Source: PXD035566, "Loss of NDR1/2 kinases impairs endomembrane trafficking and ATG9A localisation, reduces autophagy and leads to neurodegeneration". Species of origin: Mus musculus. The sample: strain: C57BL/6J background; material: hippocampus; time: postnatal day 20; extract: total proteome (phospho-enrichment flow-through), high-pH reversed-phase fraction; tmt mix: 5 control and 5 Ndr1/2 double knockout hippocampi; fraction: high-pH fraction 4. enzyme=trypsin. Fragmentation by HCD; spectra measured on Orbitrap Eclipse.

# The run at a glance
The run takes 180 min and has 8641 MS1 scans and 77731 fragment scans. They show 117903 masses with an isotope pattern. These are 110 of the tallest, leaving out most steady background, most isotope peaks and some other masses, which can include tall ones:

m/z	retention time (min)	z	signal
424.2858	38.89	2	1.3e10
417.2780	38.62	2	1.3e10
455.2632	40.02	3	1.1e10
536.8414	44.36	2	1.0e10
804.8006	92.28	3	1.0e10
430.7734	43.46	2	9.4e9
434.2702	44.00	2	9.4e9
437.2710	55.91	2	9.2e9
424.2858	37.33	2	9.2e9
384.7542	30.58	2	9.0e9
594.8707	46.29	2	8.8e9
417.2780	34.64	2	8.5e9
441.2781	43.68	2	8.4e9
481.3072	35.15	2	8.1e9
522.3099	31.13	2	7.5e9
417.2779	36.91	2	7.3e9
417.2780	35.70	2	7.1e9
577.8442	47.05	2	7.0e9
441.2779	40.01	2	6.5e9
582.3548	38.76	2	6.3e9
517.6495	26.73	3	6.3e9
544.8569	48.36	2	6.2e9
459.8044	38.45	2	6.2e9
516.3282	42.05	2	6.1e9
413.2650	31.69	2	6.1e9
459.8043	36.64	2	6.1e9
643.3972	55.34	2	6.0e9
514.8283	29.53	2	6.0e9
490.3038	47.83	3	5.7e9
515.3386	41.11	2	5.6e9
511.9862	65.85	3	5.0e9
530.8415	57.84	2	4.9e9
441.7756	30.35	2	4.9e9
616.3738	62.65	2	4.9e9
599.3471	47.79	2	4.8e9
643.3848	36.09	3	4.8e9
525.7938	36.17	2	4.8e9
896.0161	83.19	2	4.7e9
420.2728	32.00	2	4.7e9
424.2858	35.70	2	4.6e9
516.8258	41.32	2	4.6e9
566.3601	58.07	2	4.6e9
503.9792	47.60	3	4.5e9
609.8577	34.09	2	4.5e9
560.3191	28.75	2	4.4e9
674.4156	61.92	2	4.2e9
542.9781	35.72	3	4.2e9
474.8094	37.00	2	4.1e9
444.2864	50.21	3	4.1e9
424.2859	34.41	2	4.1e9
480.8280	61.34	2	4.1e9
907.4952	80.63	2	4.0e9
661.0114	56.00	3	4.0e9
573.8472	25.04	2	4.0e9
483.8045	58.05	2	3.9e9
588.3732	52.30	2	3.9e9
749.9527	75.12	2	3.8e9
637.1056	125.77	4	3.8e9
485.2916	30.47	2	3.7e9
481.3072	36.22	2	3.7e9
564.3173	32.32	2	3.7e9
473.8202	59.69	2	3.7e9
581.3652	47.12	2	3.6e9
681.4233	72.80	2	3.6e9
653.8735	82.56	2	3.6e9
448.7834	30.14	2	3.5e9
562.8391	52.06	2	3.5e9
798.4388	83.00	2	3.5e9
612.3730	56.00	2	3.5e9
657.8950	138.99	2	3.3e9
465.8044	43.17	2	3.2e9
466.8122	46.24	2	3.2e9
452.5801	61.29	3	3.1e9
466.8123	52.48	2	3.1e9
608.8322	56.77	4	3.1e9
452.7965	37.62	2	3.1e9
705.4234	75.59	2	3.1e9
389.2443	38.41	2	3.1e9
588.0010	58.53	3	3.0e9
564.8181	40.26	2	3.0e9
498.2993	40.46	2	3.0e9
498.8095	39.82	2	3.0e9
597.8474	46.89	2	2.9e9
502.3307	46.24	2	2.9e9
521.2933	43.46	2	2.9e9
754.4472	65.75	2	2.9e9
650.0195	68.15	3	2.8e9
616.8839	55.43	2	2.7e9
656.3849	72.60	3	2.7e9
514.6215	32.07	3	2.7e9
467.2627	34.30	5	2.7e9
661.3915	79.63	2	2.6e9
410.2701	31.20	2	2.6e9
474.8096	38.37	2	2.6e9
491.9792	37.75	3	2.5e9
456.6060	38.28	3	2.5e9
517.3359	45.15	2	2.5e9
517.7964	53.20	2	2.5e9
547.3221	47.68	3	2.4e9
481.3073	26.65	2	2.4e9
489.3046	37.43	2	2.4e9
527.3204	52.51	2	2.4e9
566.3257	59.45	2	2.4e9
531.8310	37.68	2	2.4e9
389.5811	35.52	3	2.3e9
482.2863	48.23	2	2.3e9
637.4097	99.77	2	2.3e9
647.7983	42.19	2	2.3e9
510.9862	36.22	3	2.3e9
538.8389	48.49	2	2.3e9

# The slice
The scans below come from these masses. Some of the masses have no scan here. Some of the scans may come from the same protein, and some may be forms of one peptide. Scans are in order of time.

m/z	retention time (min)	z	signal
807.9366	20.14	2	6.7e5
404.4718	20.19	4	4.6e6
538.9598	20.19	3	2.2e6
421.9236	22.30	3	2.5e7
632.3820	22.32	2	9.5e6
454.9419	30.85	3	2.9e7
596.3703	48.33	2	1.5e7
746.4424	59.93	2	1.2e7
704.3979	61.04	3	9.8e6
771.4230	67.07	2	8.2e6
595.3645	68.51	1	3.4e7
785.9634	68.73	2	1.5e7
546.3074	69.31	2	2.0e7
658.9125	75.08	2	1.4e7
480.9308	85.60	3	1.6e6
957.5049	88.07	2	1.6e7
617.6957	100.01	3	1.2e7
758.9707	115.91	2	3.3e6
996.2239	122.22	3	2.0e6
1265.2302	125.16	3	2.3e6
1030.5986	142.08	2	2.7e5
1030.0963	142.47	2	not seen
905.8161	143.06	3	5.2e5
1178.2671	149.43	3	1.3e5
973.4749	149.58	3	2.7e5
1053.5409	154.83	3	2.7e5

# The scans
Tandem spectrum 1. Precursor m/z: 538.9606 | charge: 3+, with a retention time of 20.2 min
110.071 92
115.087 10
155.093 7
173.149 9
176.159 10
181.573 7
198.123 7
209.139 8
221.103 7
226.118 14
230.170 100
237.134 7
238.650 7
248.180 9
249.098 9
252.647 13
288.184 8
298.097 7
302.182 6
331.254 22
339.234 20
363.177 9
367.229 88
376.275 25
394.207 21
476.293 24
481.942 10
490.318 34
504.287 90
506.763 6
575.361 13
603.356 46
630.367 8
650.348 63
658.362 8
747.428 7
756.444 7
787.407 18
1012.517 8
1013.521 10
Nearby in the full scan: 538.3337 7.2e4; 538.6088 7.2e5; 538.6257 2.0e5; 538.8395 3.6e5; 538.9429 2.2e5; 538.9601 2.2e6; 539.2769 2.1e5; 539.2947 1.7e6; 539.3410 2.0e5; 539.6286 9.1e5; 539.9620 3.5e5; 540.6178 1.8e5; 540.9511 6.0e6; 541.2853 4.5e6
Identified fragments: 376.28 y1 +K(+229.16) | 490.32 y2 +N | 650.35 y3 +C(+57.02) | 787.41 y4 +H | 394.21 y4++ | 1012.52 y6 +PQ | 506.76 y6++ | 367.23 b1 +(+229.16)-H | 504.29 b2 +H | 252.65 b2++ | 603.36 b3 +V | 302.18 b3++ | 339.23 a1 | 476.29 a2 | 575.36 a3 | 198.12 internal PQ-CO | 209.14 internal HV-CO | 226.12 internal PQ | 237.13 internal HV | 298.10 internal HC(+57.02) | 363.18 internal PQH | 110.07 immonium H | 230.17 whole tag | 1013.52 y6 isotope
Match: (+229.16)-HHVPQHC(+57.02)NK(+229.16), probability 0.99

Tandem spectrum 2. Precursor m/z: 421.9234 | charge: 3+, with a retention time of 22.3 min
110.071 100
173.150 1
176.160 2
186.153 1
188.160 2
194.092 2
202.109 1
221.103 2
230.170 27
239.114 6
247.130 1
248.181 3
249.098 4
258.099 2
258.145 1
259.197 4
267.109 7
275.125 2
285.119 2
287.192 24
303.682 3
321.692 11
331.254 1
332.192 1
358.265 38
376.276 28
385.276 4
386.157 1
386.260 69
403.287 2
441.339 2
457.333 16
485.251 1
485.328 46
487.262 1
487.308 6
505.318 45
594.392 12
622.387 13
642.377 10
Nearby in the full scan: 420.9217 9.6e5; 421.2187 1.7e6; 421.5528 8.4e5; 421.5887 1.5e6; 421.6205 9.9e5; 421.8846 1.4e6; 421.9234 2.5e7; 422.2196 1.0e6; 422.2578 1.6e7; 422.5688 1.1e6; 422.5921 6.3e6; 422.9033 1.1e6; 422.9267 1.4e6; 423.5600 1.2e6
Identified fragments: 376.28 y1 +K(+229.16) | 505.32 y2 +E | 642.38 y3 +H | 321.69 y3++ | 287.19 b1 +(+229.16)-G | 386.26 b2 +V | 485.33 b3 +V | 622.39 b4 +H | 487.31 y2-H2O | 259.20 a1 | 358.27 a2 | 457.33 a3 | 594.39 a4 | 239.11 internal HE-CO | 247.13 internal HH-CO | 249.10 internal HE-H2O | 267.11 internal HE | 275.13 internal HH | 110.07 immonium H | 230.17 whole tag
Match: (+229.16)-GVVHHEK(+229.16), probability 0.99

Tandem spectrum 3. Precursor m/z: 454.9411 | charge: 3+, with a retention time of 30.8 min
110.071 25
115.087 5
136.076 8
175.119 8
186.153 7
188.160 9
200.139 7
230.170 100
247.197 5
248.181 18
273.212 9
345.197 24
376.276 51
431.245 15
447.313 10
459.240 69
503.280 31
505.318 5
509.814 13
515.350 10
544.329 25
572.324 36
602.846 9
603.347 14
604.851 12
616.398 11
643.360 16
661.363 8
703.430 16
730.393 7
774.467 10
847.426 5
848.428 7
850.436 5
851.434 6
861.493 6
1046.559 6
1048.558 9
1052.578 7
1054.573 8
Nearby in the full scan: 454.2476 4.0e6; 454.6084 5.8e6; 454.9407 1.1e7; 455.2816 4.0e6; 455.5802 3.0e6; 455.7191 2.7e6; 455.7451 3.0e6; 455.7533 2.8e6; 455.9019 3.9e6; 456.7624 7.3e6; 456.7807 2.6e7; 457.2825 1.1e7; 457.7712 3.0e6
Identified fragments: 376.28 y1 +K(+229.16) | 509.81 y7++ | 345.20 b1 +(+229.16)-D | 459.24 b2 +N | 572.32 b3 +L | 643.36 b4 +A | 730.39 b5 +S | 515.35 y2-NH3 | 616.40 y3-NH3 | 703.43 y4-NH3 | 774.47 y5-NH3 | 431.25 a2 | 544.33 a3 | 230.17 whole tag
Match: (+229.16)-DNLASTRK(+229.16), probability 0.99

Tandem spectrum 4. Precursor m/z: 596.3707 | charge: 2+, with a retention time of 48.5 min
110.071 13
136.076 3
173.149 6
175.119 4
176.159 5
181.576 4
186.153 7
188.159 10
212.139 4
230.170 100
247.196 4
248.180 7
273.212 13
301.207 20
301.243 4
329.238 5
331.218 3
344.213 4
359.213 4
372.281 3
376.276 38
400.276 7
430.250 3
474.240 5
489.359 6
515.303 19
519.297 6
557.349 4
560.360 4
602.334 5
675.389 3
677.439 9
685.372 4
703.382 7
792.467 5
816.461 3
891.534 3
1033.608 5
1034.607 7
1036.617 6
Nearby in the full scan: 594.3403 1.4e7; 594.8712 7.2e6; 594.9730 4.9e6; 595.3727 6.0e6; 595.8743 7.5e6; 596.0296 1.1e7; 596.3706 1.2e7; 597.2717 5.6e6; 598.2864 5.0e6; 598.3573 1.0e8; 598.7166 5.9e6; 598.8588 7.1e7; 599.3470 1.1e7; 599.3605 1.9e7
Identified fragments: 376.28 y1 +K(+229.16) | 489.36 y2 +L | 677.44 y4 +ST | 792.47 y5 +D | 891.53 y6 +V | 301.21 b1 +(+229.16)-A | 400.28 b2 +V | 515.30 b3 +D | 602.33 b4 +S | 703.38 b5 +T | 816.46 b6 +L | 685.37 b5-H2O | 273.21 a1 | 372.28 a2 | 675.39 a5 | 230.17 whole tag
Match: (+229.16)-AVDSTLK(+229.16), probability 0.99

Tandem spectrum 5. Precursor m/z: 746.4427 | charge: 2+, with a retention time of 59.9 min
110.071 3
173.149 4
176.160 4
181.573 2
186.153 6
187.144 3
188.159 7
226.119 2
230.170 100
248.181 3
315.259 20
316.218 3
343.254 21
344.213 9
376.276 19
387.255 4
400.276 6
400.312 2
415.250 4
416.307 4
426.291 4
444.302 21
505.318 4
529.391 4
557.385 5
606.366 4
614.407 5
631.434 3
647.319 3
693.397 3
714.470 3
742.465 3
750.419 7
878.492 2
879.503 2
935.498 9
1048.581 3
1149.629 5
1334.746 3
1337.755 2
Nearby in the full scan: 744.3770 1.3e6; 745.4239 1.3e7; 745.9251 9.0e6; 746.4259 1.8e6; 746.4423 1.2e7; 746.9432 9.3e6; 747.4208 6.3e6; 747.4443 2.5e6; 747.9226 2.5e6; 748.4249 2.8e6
Identified fragments: 376.28 y1 +K(+229.16) | 505.32 y2 +E | 606.37 y3 +T | 693.40 y4 +S | 750.42 y5 +G | 935.50 y7 +GQ | 1048.58 y8 +I | 1149.63 y9 +T | 343.25 b1 +(+229.16)-I | 444.30 b2 +T | 557.39 b3 +I | 614.41 b4 +G | 742.47 b5 +Q | 426.29 b2-H2O | 315.26 a1 | 416.31 a2 | 529.39 a3 | 714.47 a5 | 230.17 whole tag
Match: (+229.16)-ITIGQGSTEK(+229.16), probability 0.99

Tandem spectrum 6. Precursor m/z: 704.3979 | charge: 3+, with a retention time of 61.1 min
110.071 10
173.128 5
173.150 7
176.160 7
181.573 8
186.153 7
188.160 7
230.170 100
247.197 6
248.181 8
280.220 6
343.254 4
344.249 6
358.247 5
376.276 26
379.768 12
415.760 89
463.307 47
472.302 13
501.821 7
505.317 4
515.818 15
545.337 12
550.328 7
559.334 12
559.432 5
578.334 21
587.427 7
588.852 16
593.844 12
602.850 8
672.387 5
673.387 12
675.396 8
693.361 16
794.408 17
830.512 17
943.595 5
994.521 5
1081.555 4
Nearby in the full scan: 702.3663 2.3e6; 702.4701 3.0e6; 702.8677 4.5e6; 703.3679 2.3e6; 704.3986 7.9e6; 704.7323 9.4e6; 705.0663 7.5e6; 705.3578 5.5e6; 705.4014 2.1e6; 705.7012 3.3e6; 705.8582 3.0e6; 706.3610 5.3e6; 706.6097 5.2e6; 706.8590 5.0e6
Identified fragments: 376.28 y1 +K(+229.16) | 463.31 y2 +S | 578.33 y3 +D | 693.36 y4 +D | 794.41 y5 +T | 994.52 y7 +SL | 1081.56 y8 +S | 587.43 b1 +(+229.16)-K(+229.16) | 358.25 b2++ +Q | 830.51 b3 +D | 415.76 b3++ | 943.60 b4 +L | 472.30 b4++ | 515.82 b5++ +S | 559.33 b6++ +S | 602.85 b7++ +S | 550.33 b6-H2O++ | 593.84 b7-H2O++ | 559.43 a1 | 230.17 whole tag
Match: (+229.16)-K(+229.16)QDLSSSLTDDSK(+229.16), probability 0.99

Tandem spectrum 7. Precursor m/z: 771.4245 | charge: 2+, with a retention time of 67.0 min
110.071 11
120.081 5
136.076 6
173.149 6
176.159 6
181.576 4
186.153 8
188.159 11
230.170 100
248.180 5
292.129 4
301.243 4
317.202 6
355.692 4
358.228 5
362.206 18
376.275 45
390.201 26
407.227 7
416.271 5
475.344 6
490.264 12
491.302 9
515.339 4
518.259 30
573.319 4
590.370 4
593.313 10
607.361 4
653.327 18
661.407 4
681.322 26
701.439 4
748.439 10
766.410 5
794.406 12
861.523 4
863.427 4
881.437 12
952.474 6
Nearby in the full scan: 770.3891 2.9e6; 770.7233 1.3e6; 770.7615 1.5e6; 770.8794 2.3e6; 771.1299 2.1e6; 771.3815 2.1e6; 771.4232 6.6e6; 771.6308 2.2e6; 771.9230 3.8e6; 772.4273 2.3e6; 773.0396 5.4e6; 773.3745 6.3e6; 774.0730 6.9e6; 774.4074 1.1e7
Identified fragments: 376.28 y1 +K(+229.16) | 491.30 y2 +D | 590.37 y3 +V | 661.41 y4 +A | 748.44 y5 +S | 861.52 y6 +I | 390.20 b1 +(+229.16)-C(+57.02) | 518.26 b2 +Q | 681.32 b3 +Y | 794.41 b4 +I | 881.44 b5 +S | 952.47 b6 +A | 863.43 b5-H2O | 362.21 a1 | 490.26 a2 | 653.33 a3 | 766.41 a4 | 292.13 internal QY | 136.08 immonium Y | 230.17 whole tag
Match: (+229.16)-C(+57.02)QYISAVDK(+229.16), probability 0.99

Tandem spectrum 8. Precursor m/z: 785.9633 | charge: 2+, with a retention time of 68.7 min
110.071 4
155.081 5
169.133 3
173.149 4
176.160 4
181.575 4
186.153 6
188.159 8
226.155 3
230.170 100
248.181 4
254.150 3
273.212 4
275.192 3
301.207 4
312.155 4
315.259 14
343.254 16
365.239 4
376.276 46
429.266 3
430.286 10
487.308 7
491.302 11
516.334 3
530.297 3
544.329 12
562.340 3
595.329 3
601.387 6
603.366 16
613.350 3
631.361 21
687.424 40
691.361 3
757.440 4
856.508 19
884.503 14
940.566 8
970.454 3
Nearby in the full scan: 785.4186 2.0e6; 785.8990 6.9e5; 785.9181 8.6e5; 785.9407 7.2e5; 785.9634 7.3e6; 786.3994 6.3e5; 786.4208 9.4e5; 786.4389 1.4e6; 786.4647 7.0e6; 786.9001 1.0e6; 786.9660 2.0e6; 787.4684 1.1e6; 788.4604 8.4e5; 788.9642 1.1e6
Identified fragments: 376.28 y1 +K(+229.16) | 491.30 y2 +D | 687.42 y4 +PV | 940.57 y7 +PGV | 343.25 b1 +(+229.16)-L | 430.29 b2 +S | 487.31 b3 +G | 544.33 b4 +G | 631.36 b5 +S | 884.50 b8 +PGV | 613.35 b5-H2O | 315.26 a1 | 516.33 a4 | 603.37 a5 | 856.51 a8 | 155.08 internal PG | 254.15 internal PGV | 312.16 internal PVD | 230.17 whole tag
Match: (+229.16)-LSGGSPGVPVDK(+229.16), probability 0.99

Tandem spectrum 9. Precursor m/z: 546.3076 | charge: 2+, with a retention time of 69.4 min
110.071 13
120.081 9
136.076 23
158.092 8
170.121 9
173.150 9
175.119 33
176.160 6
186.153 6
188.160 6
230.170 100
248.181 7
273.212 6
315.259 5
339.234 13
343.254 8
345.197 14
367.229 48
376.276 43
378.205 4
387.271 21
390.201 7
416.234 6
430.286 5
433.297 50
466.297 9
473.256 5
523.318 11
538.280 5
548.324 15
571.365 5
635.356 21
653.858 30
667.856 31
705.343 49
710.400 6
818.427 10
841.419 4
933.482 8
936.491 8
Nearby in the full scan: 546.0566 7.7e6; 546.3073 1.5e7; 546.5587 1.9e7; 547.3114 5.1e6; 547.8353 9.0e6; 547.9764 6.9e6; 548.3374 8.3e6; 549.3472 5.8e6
Identified fragments: 175.12 y1 +R | 387.27 y3 +IV | 390.20 b1 +(+229.16)-C(+57.02) | 705.34 b4 +LSD | 818.43 b5 +I | 158.09 y1-NH3 | 230.17 whole tag
Match: (+229.16)-C(+57.02)LSDIVR, probability 0.95

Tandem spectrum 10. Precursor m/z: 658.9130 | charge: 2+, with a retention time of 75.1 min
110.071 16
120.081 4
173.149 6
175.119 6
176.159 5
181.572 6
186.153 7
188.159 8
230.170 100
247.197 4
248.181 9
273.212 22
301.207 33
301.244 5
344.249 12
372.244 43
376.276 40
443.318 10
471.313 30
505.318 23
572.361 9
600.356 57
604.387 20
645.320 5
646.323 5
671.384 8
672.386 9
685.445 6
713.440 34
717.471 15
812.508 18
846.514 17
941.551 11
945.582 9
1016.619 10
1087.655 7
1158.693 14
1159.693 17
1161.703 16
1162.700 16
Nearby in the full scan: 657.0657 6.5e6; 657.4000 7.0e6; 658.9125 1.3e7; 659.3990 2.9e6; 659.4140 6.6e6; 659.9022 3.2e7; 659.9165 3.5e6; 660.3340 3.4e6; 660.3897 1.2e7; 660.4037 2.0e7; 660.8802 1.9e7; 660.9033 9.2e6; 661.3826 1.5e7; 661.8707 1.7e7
Identified fragments: 376.28 y1 +K(+229.16) | 505.32 y2 +E | 604.39 y3 +V | 717.47 y4 +L | 846.51 y5 +E | 945.58 y6 +V | 1016.62 y7 +A | 301.21 b1 +(+229.16)-A | 372.24 b2 +A | 471.31 b3 +V | 600.36 b4 +E | 713.44 b5 +L | 812.51 b6 +V | 941.55 b7 +E | 273.21 a1 | 344.25 a2 | 443.32 a3 | 572.36 a4 | 685.45 a5 | 230.17 whole tag
Match: (+229.16)-AAVELVEK(+229.16), probability 0.99

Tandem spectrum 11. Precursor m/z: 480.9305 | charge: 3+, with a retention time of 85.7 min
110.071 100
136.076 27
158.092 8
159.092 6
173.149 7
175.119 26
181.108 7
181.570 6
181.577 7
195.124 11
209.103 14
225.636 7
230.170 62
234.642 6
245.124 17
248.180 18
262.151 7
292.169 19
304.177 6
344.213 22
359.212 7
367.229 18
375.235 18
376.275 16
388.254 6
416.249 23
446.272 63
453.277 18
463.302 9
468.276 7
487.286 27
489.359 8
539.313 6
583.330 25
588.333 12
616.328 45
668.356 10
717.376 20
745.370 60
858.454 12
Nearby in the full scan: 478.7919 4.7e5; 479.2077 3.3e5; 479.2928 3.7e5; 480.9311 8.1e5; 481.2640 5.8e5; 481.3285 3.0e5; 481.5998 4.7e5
Identified fragments: 175.12 y1 +R | 262.15 y2 +S | 375.24 y3 +L | 446.27 y4 +A | 583.33 y5 +H | 292.17 y5++ | 416.25 b1 +(+229.16)-W | 487.29 b2 +A | 616.33 b3 +E | 745.37 b4 +E | 858.45 b5 +L | 158.09 y1-NH3 | 245.12 y2-NH3 | 388.25 a1 | 588.33 a3 | 717.38 a4 | 181.11 internal HA-CO | 209.10 internal HA | 110.07 immonium H | 159.09 immonium W | 230.17 whole tag
Match: (+229.16)-WAEELHALSR, probability 0.99

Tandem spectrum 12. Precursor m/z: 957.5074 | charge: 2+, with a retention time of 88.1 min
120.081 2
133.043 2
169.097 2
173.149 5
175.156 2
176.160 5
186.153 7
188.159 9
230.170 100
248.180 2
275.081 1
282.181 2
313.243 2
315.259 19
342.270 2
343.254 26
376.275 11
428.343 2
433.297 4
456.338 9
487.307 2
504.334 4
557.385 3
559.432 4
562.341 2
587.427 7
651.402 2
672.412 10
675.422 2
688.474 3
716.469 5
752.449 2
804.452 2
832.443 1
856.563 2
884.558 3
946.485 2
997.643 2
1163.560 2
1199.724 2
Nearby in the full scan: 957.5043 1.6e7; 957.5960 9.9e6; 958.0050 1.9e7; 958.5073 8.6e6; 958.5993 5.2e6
Identified fragments: 376.28 y1 +K(+229.16) | 504.33 y2 +Q | 651.40 y3 +F | 752.45 y4 +T | 343.25 b1 +(+229.16)-L | 456.34 b2 +L | 557.39 b3 +T | 672.41 b4 +D | 832.44 b5 +C(+57.02) | 946.49 b6 +N | 487.31 y2-NH3 | 315.26 a1 | 428.34 a2 | 804.45 a5 | 120.08 immonium F | 133.04 immonium C(cam) | 230.17 whole tag
Match: (+229.16)-LLTDC(+57.02)NSETFQK(+229.16), probability 0.99

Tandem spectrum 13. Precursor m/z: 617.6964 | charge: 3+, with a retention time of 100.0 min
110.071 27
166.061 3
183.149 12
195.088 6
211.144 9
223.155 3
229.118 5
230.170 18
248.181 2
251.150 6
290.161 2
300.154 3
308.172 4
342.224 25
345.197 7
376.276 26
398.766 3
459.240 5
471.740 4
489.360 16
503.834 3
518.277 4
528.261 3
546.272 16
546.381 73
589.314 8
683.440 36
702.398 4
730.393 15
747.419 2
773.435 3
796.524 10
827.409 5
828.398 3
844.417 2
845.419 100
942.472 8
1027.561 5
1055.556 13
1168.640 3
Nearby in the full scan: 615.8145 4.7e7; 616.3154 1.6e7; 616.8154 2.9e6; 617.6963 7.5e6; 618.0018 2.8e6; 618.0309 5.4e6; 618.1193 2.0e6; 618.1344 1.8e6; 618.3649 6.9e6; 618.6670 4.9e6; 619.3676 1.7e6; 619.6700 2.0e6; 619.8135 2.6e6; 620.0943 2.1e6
Identified fragments: 376.28 y1 +K(+229.16) | 489.36 y2 +L | 546.38 y3 +G | 683.44 y4 +H | 342.22 y4++ | 796.52 y5 +I | 398.77 y5++ | 503.83 y7++ +PI | 345.20 b1 +(+229.16)-D | 459.24 b2 +N | 546.27 b3 +S | 730.39 b5 +AL | 845.42 b6 +D | 942.47 b7 +P | 1055.56 b8 +I | 1168.64 b9 +I | 528.26 b3-H2O | 827.41 b6-H2O | 828.40 b6-NH3 | 518.28 a3 | 702.40 a5 | 1027.56 a8 | 183.15 internal PI-CO | 195.09 internal HG | 211.14 internal PI | 223.16 internal IH-CO | 229.12 internal LD | 251.15 internal IH | 300.15 internal ALD | 308.17 internal IHG | 110.07 immonium H | 230.17 whole tag
Match: (+229.16)-DNSALDPIIHGLK(+229.16), probability 0.99

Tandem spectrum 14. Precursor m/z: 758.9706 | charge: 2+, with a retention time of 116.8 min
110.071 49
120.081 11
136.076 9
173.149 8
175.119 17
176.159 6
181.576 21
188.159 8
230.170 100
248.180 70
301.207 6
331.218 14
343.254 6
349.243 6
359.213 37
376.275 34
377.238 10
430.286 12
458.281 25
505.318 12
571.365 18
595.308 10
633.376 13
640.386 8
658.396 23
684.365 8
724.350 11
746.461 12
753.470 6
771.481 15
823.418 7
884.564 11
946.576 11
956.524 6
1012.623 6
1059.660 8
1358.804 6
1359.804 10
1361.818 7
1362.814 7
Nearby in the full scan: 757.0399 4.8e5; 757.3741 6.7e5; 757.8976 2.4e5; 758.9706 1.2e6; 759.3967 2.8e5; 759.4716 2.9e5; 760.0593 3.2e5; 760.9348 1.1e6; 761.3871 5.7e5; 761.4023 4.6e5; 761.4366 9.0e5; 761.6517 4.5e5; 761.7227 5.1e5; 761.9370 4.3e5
Identified fragments: 376.28 y1 +K(+229.16) | 505.32 y2 +E | 633.38 y3 +Q | 746.46 y4 +L | 946.58 y6 +SL | 1059.66 y7 +L | 359.21 b1 +(+229.16)-E | 458.28 b2 +V | 571.37 b3 +L | 658.40 b4 +S | 771.48 b5 +L | 884.56 b6 +L | 1012.62 b7 +Q | 640.39 b4-H2O | 753.47 b5-H2O | 331.22 a1 | 430.29 a2 | 230.17 whole tag
Match: (+229.16)-EVLSLLQEK(+229.16), probability 0.99

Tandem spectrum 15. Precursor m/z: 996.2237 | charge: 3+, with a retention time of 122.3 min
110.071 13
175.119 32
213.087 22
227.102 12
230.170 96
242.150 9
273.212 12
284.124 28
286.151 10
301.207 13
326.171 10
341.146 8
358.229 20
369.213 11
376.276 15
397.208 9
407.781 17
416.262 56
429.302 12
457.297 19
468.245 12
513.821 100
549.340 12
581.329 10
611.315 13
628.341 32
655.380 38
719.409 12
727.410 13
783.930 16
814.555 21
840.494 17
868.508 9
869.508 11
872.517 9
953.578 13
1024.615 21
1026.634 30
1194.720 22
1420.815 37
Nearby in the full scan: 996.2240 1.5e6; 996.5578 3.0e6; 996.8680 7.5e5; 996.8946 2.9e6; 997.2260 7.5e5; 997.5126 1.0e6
Identified fragments: 175.12 y1 +R | 416.26 y3 +IQ | 628.34 y5 +PD | 727.41 y6 +V | 840.49 y7 +L | 953.58 y8 +L | 1024.62 y9 +A | 1420.82 y13 | 301.21 b1 +(+229.16)-A | 358.23 b2 +G | 457.30 b3 +V | 814.56 b4 +K(+229.16) | 407.78 b4++ | 1026.63 b6 +PD | 513.82 b6++ | 549.34 b7++ +A | 1194.72 b8 +P | 655.38 b9++ +D | 719.41 b10++ +Q | 783.93 b11++ +E | 286.15 y2-NH3 | 611.32 y5-NH3 | 273.21 a1 | 429.30 a3 | 213.09 internal PD | 227.10 internal EP | 242.15 internal IQ | 284.12 internal PDA | 326.17 internal PDI | 341.15 internal PDQ | 397.21 internal PEGL | 468.25 internal PEGLA | 581.33 internal PEGLAL | 230.17 whole tag
Match: (+229.16)-AGVK(+229.16)PDAPDQEPEGLALLVPDIQR, probability 0.99

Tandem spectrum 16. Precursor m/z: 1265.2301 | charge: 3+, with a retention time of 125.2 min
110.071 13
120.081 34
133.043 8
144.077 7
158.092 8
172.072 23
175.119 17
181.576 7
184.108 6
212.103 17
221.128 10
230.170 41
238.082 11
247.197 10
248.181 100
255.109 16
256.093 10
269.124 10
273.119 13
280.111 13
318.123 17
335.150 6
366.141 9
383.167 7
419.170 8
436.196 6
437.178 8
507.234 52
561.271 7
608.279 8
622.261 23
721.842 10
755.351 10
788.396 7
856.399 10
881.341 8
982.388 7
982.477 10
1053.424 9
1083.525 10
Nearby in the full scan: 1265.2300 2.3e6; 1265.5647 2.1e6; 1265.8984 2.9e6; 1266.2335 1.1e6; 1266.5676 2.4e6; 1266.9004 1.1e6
Identified fragments: 175.12 y1 +R | 172.07 b2 +GN | 269.12 b3 +P | 383.17 b4 +N | 755.35 b7 +C(+57.02)LV | 982.48 b10 +GIG | 158.09 y1-NH3 | 366.14 b4-NH3 | 144.08 a2 | 110.07 immonium H | 120.08 immonium F | 133.04 immonium C(cam)
Match: GNPNC(+57.02)LVGIGEHIWLGEIDENSFHSIDDPNC(+57.02)ER, probability 0.60

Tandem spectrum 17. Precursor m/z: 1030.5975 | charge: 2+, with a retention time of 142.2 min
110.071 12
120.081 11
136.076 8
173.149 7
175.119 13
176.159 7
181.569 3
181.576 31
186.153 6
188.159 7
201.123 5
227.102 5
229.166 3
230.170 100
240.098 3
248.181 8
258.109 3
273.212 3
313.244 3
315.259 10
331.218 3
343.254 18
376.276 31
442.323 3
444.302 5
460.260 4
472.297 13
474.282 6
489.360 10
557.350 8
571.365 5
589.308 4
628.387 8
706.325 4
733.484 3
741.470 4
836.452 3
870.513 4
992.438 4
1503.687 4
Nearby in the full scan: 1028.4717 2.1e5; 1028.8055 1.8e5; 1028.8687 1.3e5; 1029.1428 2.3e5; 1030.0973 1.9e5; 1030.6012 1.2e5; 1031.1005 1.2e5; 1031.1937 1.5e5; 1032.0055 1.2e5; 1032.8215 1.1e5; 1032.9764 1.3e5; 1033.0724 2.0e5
Identified fragments: 376.28 y1 +K(+229.16) | 489.36 y2 +L | 733.48 y4 +LM | 343.25 b1 +(+229.16)-L | 472.30 b2 +E | 571.37 b3 +V | 628.39 b4 +G | 741.47 b5 +L | 870.51 b6 +E | 315.26 a1 | 444.30 a2 | 230.17 whole tag
Match: (+229.16)-LEVGLEQQAELMLK(+229.16) with an M+1 precursor, probability 0.99

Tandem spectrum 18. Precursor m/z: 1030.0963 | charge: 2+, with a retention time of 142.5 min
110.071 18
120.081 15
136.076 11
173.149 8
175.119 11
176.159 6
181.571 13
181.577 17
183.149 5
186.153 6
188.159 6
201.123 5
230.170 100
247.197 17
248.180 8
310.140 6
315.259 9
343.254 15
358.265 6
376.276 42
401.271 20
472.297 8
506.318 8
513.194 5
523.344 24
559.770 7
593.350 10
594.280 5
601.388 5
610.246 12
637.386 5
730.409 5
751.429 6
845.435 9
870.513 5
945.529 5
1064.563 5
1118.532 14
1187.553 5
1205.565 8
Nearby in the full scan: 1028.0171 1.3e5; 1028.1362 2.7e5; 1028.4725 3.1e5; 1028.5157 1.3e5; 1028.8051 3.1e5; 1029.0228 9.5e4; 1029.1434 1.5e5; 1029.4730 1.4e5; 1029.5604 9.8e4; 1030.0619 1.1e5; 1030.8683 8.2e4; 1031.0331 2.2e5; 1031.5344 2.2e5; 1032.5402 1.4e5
Identified fragments: 376.28 y1 +K(+229.16) | 343.25 b1 +(+229.16)-L | 472.30 b2 +E | 870.51 b6 | 358.27 y1-H2O | 315.26 a1 | 230.17 whole tag
Match: (+229.16)-LEVGLEQQAELMLK(+229.16), probability 0.90
Probably mixed in: (+229.16)-IYSHDGTDSPPDANDVVVILNNFK(+229.16)/3 at m/z 1030.20, with 506.32 b2 | 523.34 y2 | 593.35 b3 | 637.39 y3 | 730.41 b4 | 751.43 y4 | 845.44 b5 | 1118.53 b8 | 1205.57 b9

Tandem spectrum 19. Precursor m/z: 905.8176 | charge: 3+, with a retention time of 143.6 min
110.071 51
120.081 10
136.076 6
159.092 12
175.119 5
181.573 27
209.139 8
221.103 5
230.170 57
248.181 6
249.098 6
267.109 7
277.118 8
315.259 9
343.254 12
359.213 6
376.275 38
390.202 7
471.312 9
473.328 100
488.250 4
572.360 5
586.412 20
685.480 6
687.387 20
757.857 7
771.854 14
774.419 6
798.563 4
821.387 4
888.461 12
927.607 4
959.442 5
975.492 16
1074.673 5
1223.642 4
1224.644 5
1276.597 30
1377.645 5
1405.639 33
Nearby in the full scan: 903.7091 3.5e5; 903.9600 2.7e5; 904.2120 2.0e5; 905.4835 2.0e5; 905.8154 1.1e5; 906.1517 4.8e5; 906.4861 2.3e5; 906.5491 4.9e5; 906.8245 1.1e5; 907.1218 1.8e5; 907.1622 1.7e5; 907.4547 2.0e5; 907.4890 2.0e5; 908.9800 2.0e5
Identified fragments: 376.28 y1 +K(+229.16) | 473.33 y2 +P | 586.41 y3 +L | 685.48 y4 +V | 798.56 y5 +L | 927.61 y6 +E | 1074.67 y7 +F | 343.25 b1 +(+229.16)-L | 471.31 b2 +Q | 572.36 b3 +T | 687.39 b4 +D | 774.42 b5 +S | 888.46 b6 +N | 975.49 b7 +S | 1276.60 b9 +WD | 1405.64 b10 +E | 771.85 b11++ +H | 821.39 b12++ +V | 959.44 b14++ +FE | 315.26 a1 | 1377.65 a10 | 249.10 internal EH-H2O | 267.11 internal EH | 277.12 internal FE | 390.20 internal FEL | 110.07 immonium H | 120.08 immonium F | 159.09 immonium W | 230.17 whole tag
Match: (+229.16)-LQTDSNSWDEHVFELVLPK(+229.16), probability 0.99

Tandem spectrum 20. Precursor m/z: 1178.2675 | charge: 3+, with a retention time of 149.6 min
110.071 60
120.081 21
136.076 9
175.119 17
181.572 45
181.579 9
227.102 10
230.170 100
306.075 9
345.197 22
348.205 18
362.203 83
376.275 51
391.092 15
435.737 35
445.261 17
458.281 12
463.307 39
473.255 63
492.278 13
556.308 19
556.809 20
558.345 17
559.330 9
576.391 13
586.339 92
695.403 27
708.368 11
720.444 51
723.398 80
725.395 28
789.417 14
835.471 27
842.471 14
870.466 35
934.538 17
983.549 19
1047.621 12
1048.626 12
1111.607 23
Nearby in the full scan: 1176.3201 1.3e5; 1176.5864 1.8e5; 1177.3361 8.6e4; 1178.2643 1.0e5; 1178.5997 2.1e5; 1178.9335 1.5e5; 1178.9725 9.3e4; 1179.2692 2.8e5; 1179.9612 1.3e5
Identified fragments: 376.28 y1 +K(+229.16) | 463.31 y2 +S | 576.39 y3 +L | 720.44 y5 +GS | 835.47 y6 +D | 934.54 y7 +V | 1047.62 y8 +L | 473.26 b3 +(+229.16)-GGE | 586.34 b4 +L | 723.40 b5 +H | 362.20 b5++ | 870.47 b6 +F | 435.74 b6++ | 983.55 b7 +L | 492.28 b7++ | 1111.61 b8 +Q | 556.31 b8++ | 445.26 a3 | 558.35 a4 | 695.40 a5 | 842.47 a6 | 391.09 internal C(+57.02)DD | 110.07 immonium H | 120.08 immonium F | 230.17 whole tag | 556.81 b8++ isotope | 1048.63 y8 isotope
Match: (+229.16)-GGELHFLQIGGTC(+57.02)DDIDEADILVDGSLSK(+229.16), probability 0.90

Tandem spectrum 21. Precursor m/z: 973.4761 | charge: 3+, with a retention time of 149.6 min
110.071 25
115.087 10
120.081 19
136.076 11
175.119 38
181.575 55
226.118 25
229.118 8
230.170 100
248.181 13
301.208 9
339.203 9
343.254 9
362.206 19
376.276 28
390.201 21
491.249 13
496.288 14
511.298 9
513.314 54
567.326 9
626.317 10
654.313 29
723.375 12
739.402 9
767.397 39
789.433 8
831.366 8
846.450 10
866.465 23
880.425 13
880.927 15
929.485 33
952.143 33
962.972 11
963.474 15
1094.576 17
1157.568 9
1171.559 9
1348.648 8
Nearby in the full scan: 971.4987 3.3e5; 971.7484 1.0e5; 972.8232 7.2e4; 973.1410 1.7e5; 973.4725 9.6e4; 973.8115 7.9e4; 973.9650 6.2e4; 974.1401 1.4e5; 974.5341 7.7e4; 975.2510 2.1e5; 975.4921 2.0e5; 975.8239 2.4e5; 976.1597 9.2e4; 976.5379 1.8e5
Identified fragments: 175.12 y1 +R | 513.31 y4 +PQI | 789.43 y6 +FE | 846.45 y7 +G | 390.20 b1 +(+229.16)-C(+57.02) | 491.25 b2 +T | 654.31 b3 +Y | 767.40 b4 +L | 866.47 b5 +V | 1094.58 b7 +LD | 962.97 b14++ | 496.29 y4-NH3 | 929.49 y8-CH4SO | 362.21 a1 | 626.32 a3 | 739.40 a4 | 226.12 internal PQ | 229.12 internal LD | 339.20 internal PQI | 120.08 immonium F | 136.08 immonium Y | 230.17 whole tag | 963.47 b14++ isotope
Match: (+229.16)-C(+57.02)TYLVLDEADRMLDM(+15.99)GFEPQIR with an M+1 precursor, probability 0.95 or (+229.16)-C(+57.02)TYLVLDEADRM(+15.99)LDMGFEPQIR with an M+1 precursor, probability 0.05

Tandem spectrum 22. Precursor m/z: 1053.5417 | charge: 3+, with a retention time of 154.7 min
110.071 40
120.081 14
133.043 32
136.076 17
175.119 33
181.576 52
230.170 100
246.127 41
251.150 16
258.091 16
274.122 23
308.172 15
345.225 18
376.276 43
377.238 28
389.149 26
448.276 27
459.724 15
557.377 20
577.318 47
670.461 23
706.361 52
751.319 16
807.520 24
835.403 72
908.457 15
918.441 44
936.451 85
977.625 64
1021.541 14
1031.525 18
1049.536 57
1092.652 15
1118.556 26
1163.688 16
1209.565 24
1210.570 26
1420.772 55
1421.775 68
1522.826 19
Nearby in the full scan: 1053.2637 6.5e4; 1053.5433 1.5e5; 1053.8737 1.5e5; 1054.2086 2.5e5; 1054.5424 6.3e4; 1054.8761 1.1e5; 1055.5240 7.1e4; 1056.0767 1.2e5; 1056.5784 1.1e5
Identified fragments: 175.12 y1 +R | 345.23 y3 +GL | 557.38 y5 +LV | 670.46 y6 +L | 807.52 y7 +H | 977.63 y9 +GI | 1092.65 y10 +D | 1163.69 y11 +A | 1420.77 y13 +PC(+57.02) | 377.24 b1 +(+229.16)-F | 448.28 b2 +A | 577.32 b3 +E | 706.36 b4 +E | 835.40 b5 +E | 936.45 b6 +T | 1049.54 b7 +L | 1209.57 b8 +C(+57.02) | 918.44 b6-H2O | 1031.53 b7-H2O | 908.46 a6 | 1021.54 a7 | 246.13 internal LC(+57.02)-CO | 251.15 internal IH | 258.09 internal PC(+57.02) | 274.12 internal LC(+57.02) | 308.17 internal GIH | 389.15 internal C(+57.02)ID | 110.07 immonium H | 120.08 immonium F | 133.04 immonium C(cam) | 230.17 whole tag | 1210.57 b8 isotope | 1421.78 y13 isotope
Match: (+229.16)-FAEEETLC(+57.02)IDSITPC(+57.02)ADGIHLLVGLR, probability 0.99

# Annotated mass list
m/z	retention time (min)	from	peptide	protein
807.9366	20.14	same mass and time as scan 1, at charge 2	(+229.16)-HHVPQHC(+57.02)NK(+229.16)	Birc6
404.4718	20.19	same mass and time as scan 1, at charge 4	(+229.16)-HHVPQHC(+57.02)NK(+229.16)	Birc6
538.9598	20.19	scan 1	(+229.16)-HHVPQHC(+57.02)NK(+229.16)	Birc6
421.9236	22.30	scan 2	(+229.16)-GVVHHEK(+229.16)	Ptprg
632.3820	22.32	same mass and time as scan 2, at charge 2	(+229.16)-GVVHHEK(+229.16)	Ptprg
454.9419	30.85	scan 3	(+229.16)-DNLASTRK(+229.16)	Vps53
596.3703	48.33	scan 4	(+229.16)-AVDSTLK(+229.16)	Birc6
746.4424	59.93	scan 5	(+229.16)-ITIGQGSTEK(+229.16)	Mthfd1l
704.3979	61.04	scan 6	(+229.16)-K(+229.16)QDLSSSLTDDSK(+229.16)	Birc6
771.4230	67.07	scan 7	(+229.16)-C(+57.02)QYISAVDK(+229.16)	Birc6
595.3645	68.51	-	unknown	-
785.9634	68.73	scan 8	(+229.16)-LSGGSPGVPVDK(+229.16)	Mthfd1l
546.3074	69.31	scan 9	(+229.16)-C(+57.02)LSDIVR	Birc6
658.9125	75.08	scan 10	(+229.16)-AAVELVEK(+229.16)	Mthfd1l
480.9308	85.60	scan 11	(+229.16)-WAEELHALSR	Prmt9
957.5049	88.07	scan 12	(+229.16)-LLTDC(+57.02)NSETFQK(+229.16)	Vps53
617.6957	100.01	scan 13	(+229.16)-DNSALDPIIHGLK(+229.16)	Ptprg
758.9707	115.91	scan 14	(+229.16)-EVLSLLQEK(+229.16)	Mthfd1l
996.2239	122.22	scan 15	(+229.16)-AGVK(+229.16)PDAPDQEPEGLALLVPDIQR	Birc6
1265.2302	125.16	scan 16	GNPNC(+57.02)LVGIGEHIWLGEIDENSFHSIDDPNC(+57.02)ER (uncertain)	Usp48, if the peptide is right
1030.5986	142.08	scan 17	(+229.16)-LEVGLEQQAELMLK(+229.16) with an M+1 precursor	Birc6
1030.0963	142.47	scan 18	(+229.16)-LEVGLEQQAELMLK(+229.16)	Birc6
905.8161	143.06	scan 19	(+229.16)-LQTDSNSWDEHVFELVLPK(+229.16)	Birc6
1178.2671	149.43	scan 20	(+229.16)-GGELHFLQIGGTC(+57.02)DDIDEADILVDGSLSK(+229.16)	Birc6
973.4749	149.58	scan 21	(+229.16)-C(+57.02)TYLVLDEADRMLDM(+15.99)GFEPQIR with an M+1 precursor (site uncertain)	Ddx17
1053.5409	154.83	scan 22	(+229.16)-FAEEETLC(+57.02)IDSITPC(+57.02)ADGIHLLVGLR	Birc6

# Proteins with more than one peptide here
- Scans 1, 4, 6, 7, 9, 15, 17, 18, 19, 20 and 22: 10 peptides of Dual E2 ubiquitin-conjugating enzyme/E3 ubiquitin-protein ligase BIRC6 (Birc6, O88738). These scans cover residues 120-128, 728-753, 962-990, 1083-1101, 1389-1395, 2594-2607, 3163-3169, 3608-3620, 3690-3698 and 4485-4508 of its 4882 residues.
- Scans 2 and 13: 2 peptides of Receptor-type tyrosine-protein phosphatase gamma (Ptprg, Q05909). These scans cover residues 210-229 of its 1442 residues.
- Scans 3 and 12: 2 peptides of Vacuolar protein sorting-associated protein 53 homolog (Vps53, Q8CCB4). These scans cover residues 654-661 and 760-771 of its 832 residues.
- Scans 5, 8, 10 and 14: 4 peptides of Monofunctional C1-tetrahydrofolate synthase, mitochondrial (Mthfd1l, Q3V3R1). These scans cover residues 83-91, 205-212, 299-310 and 586-595 of its 977 residues.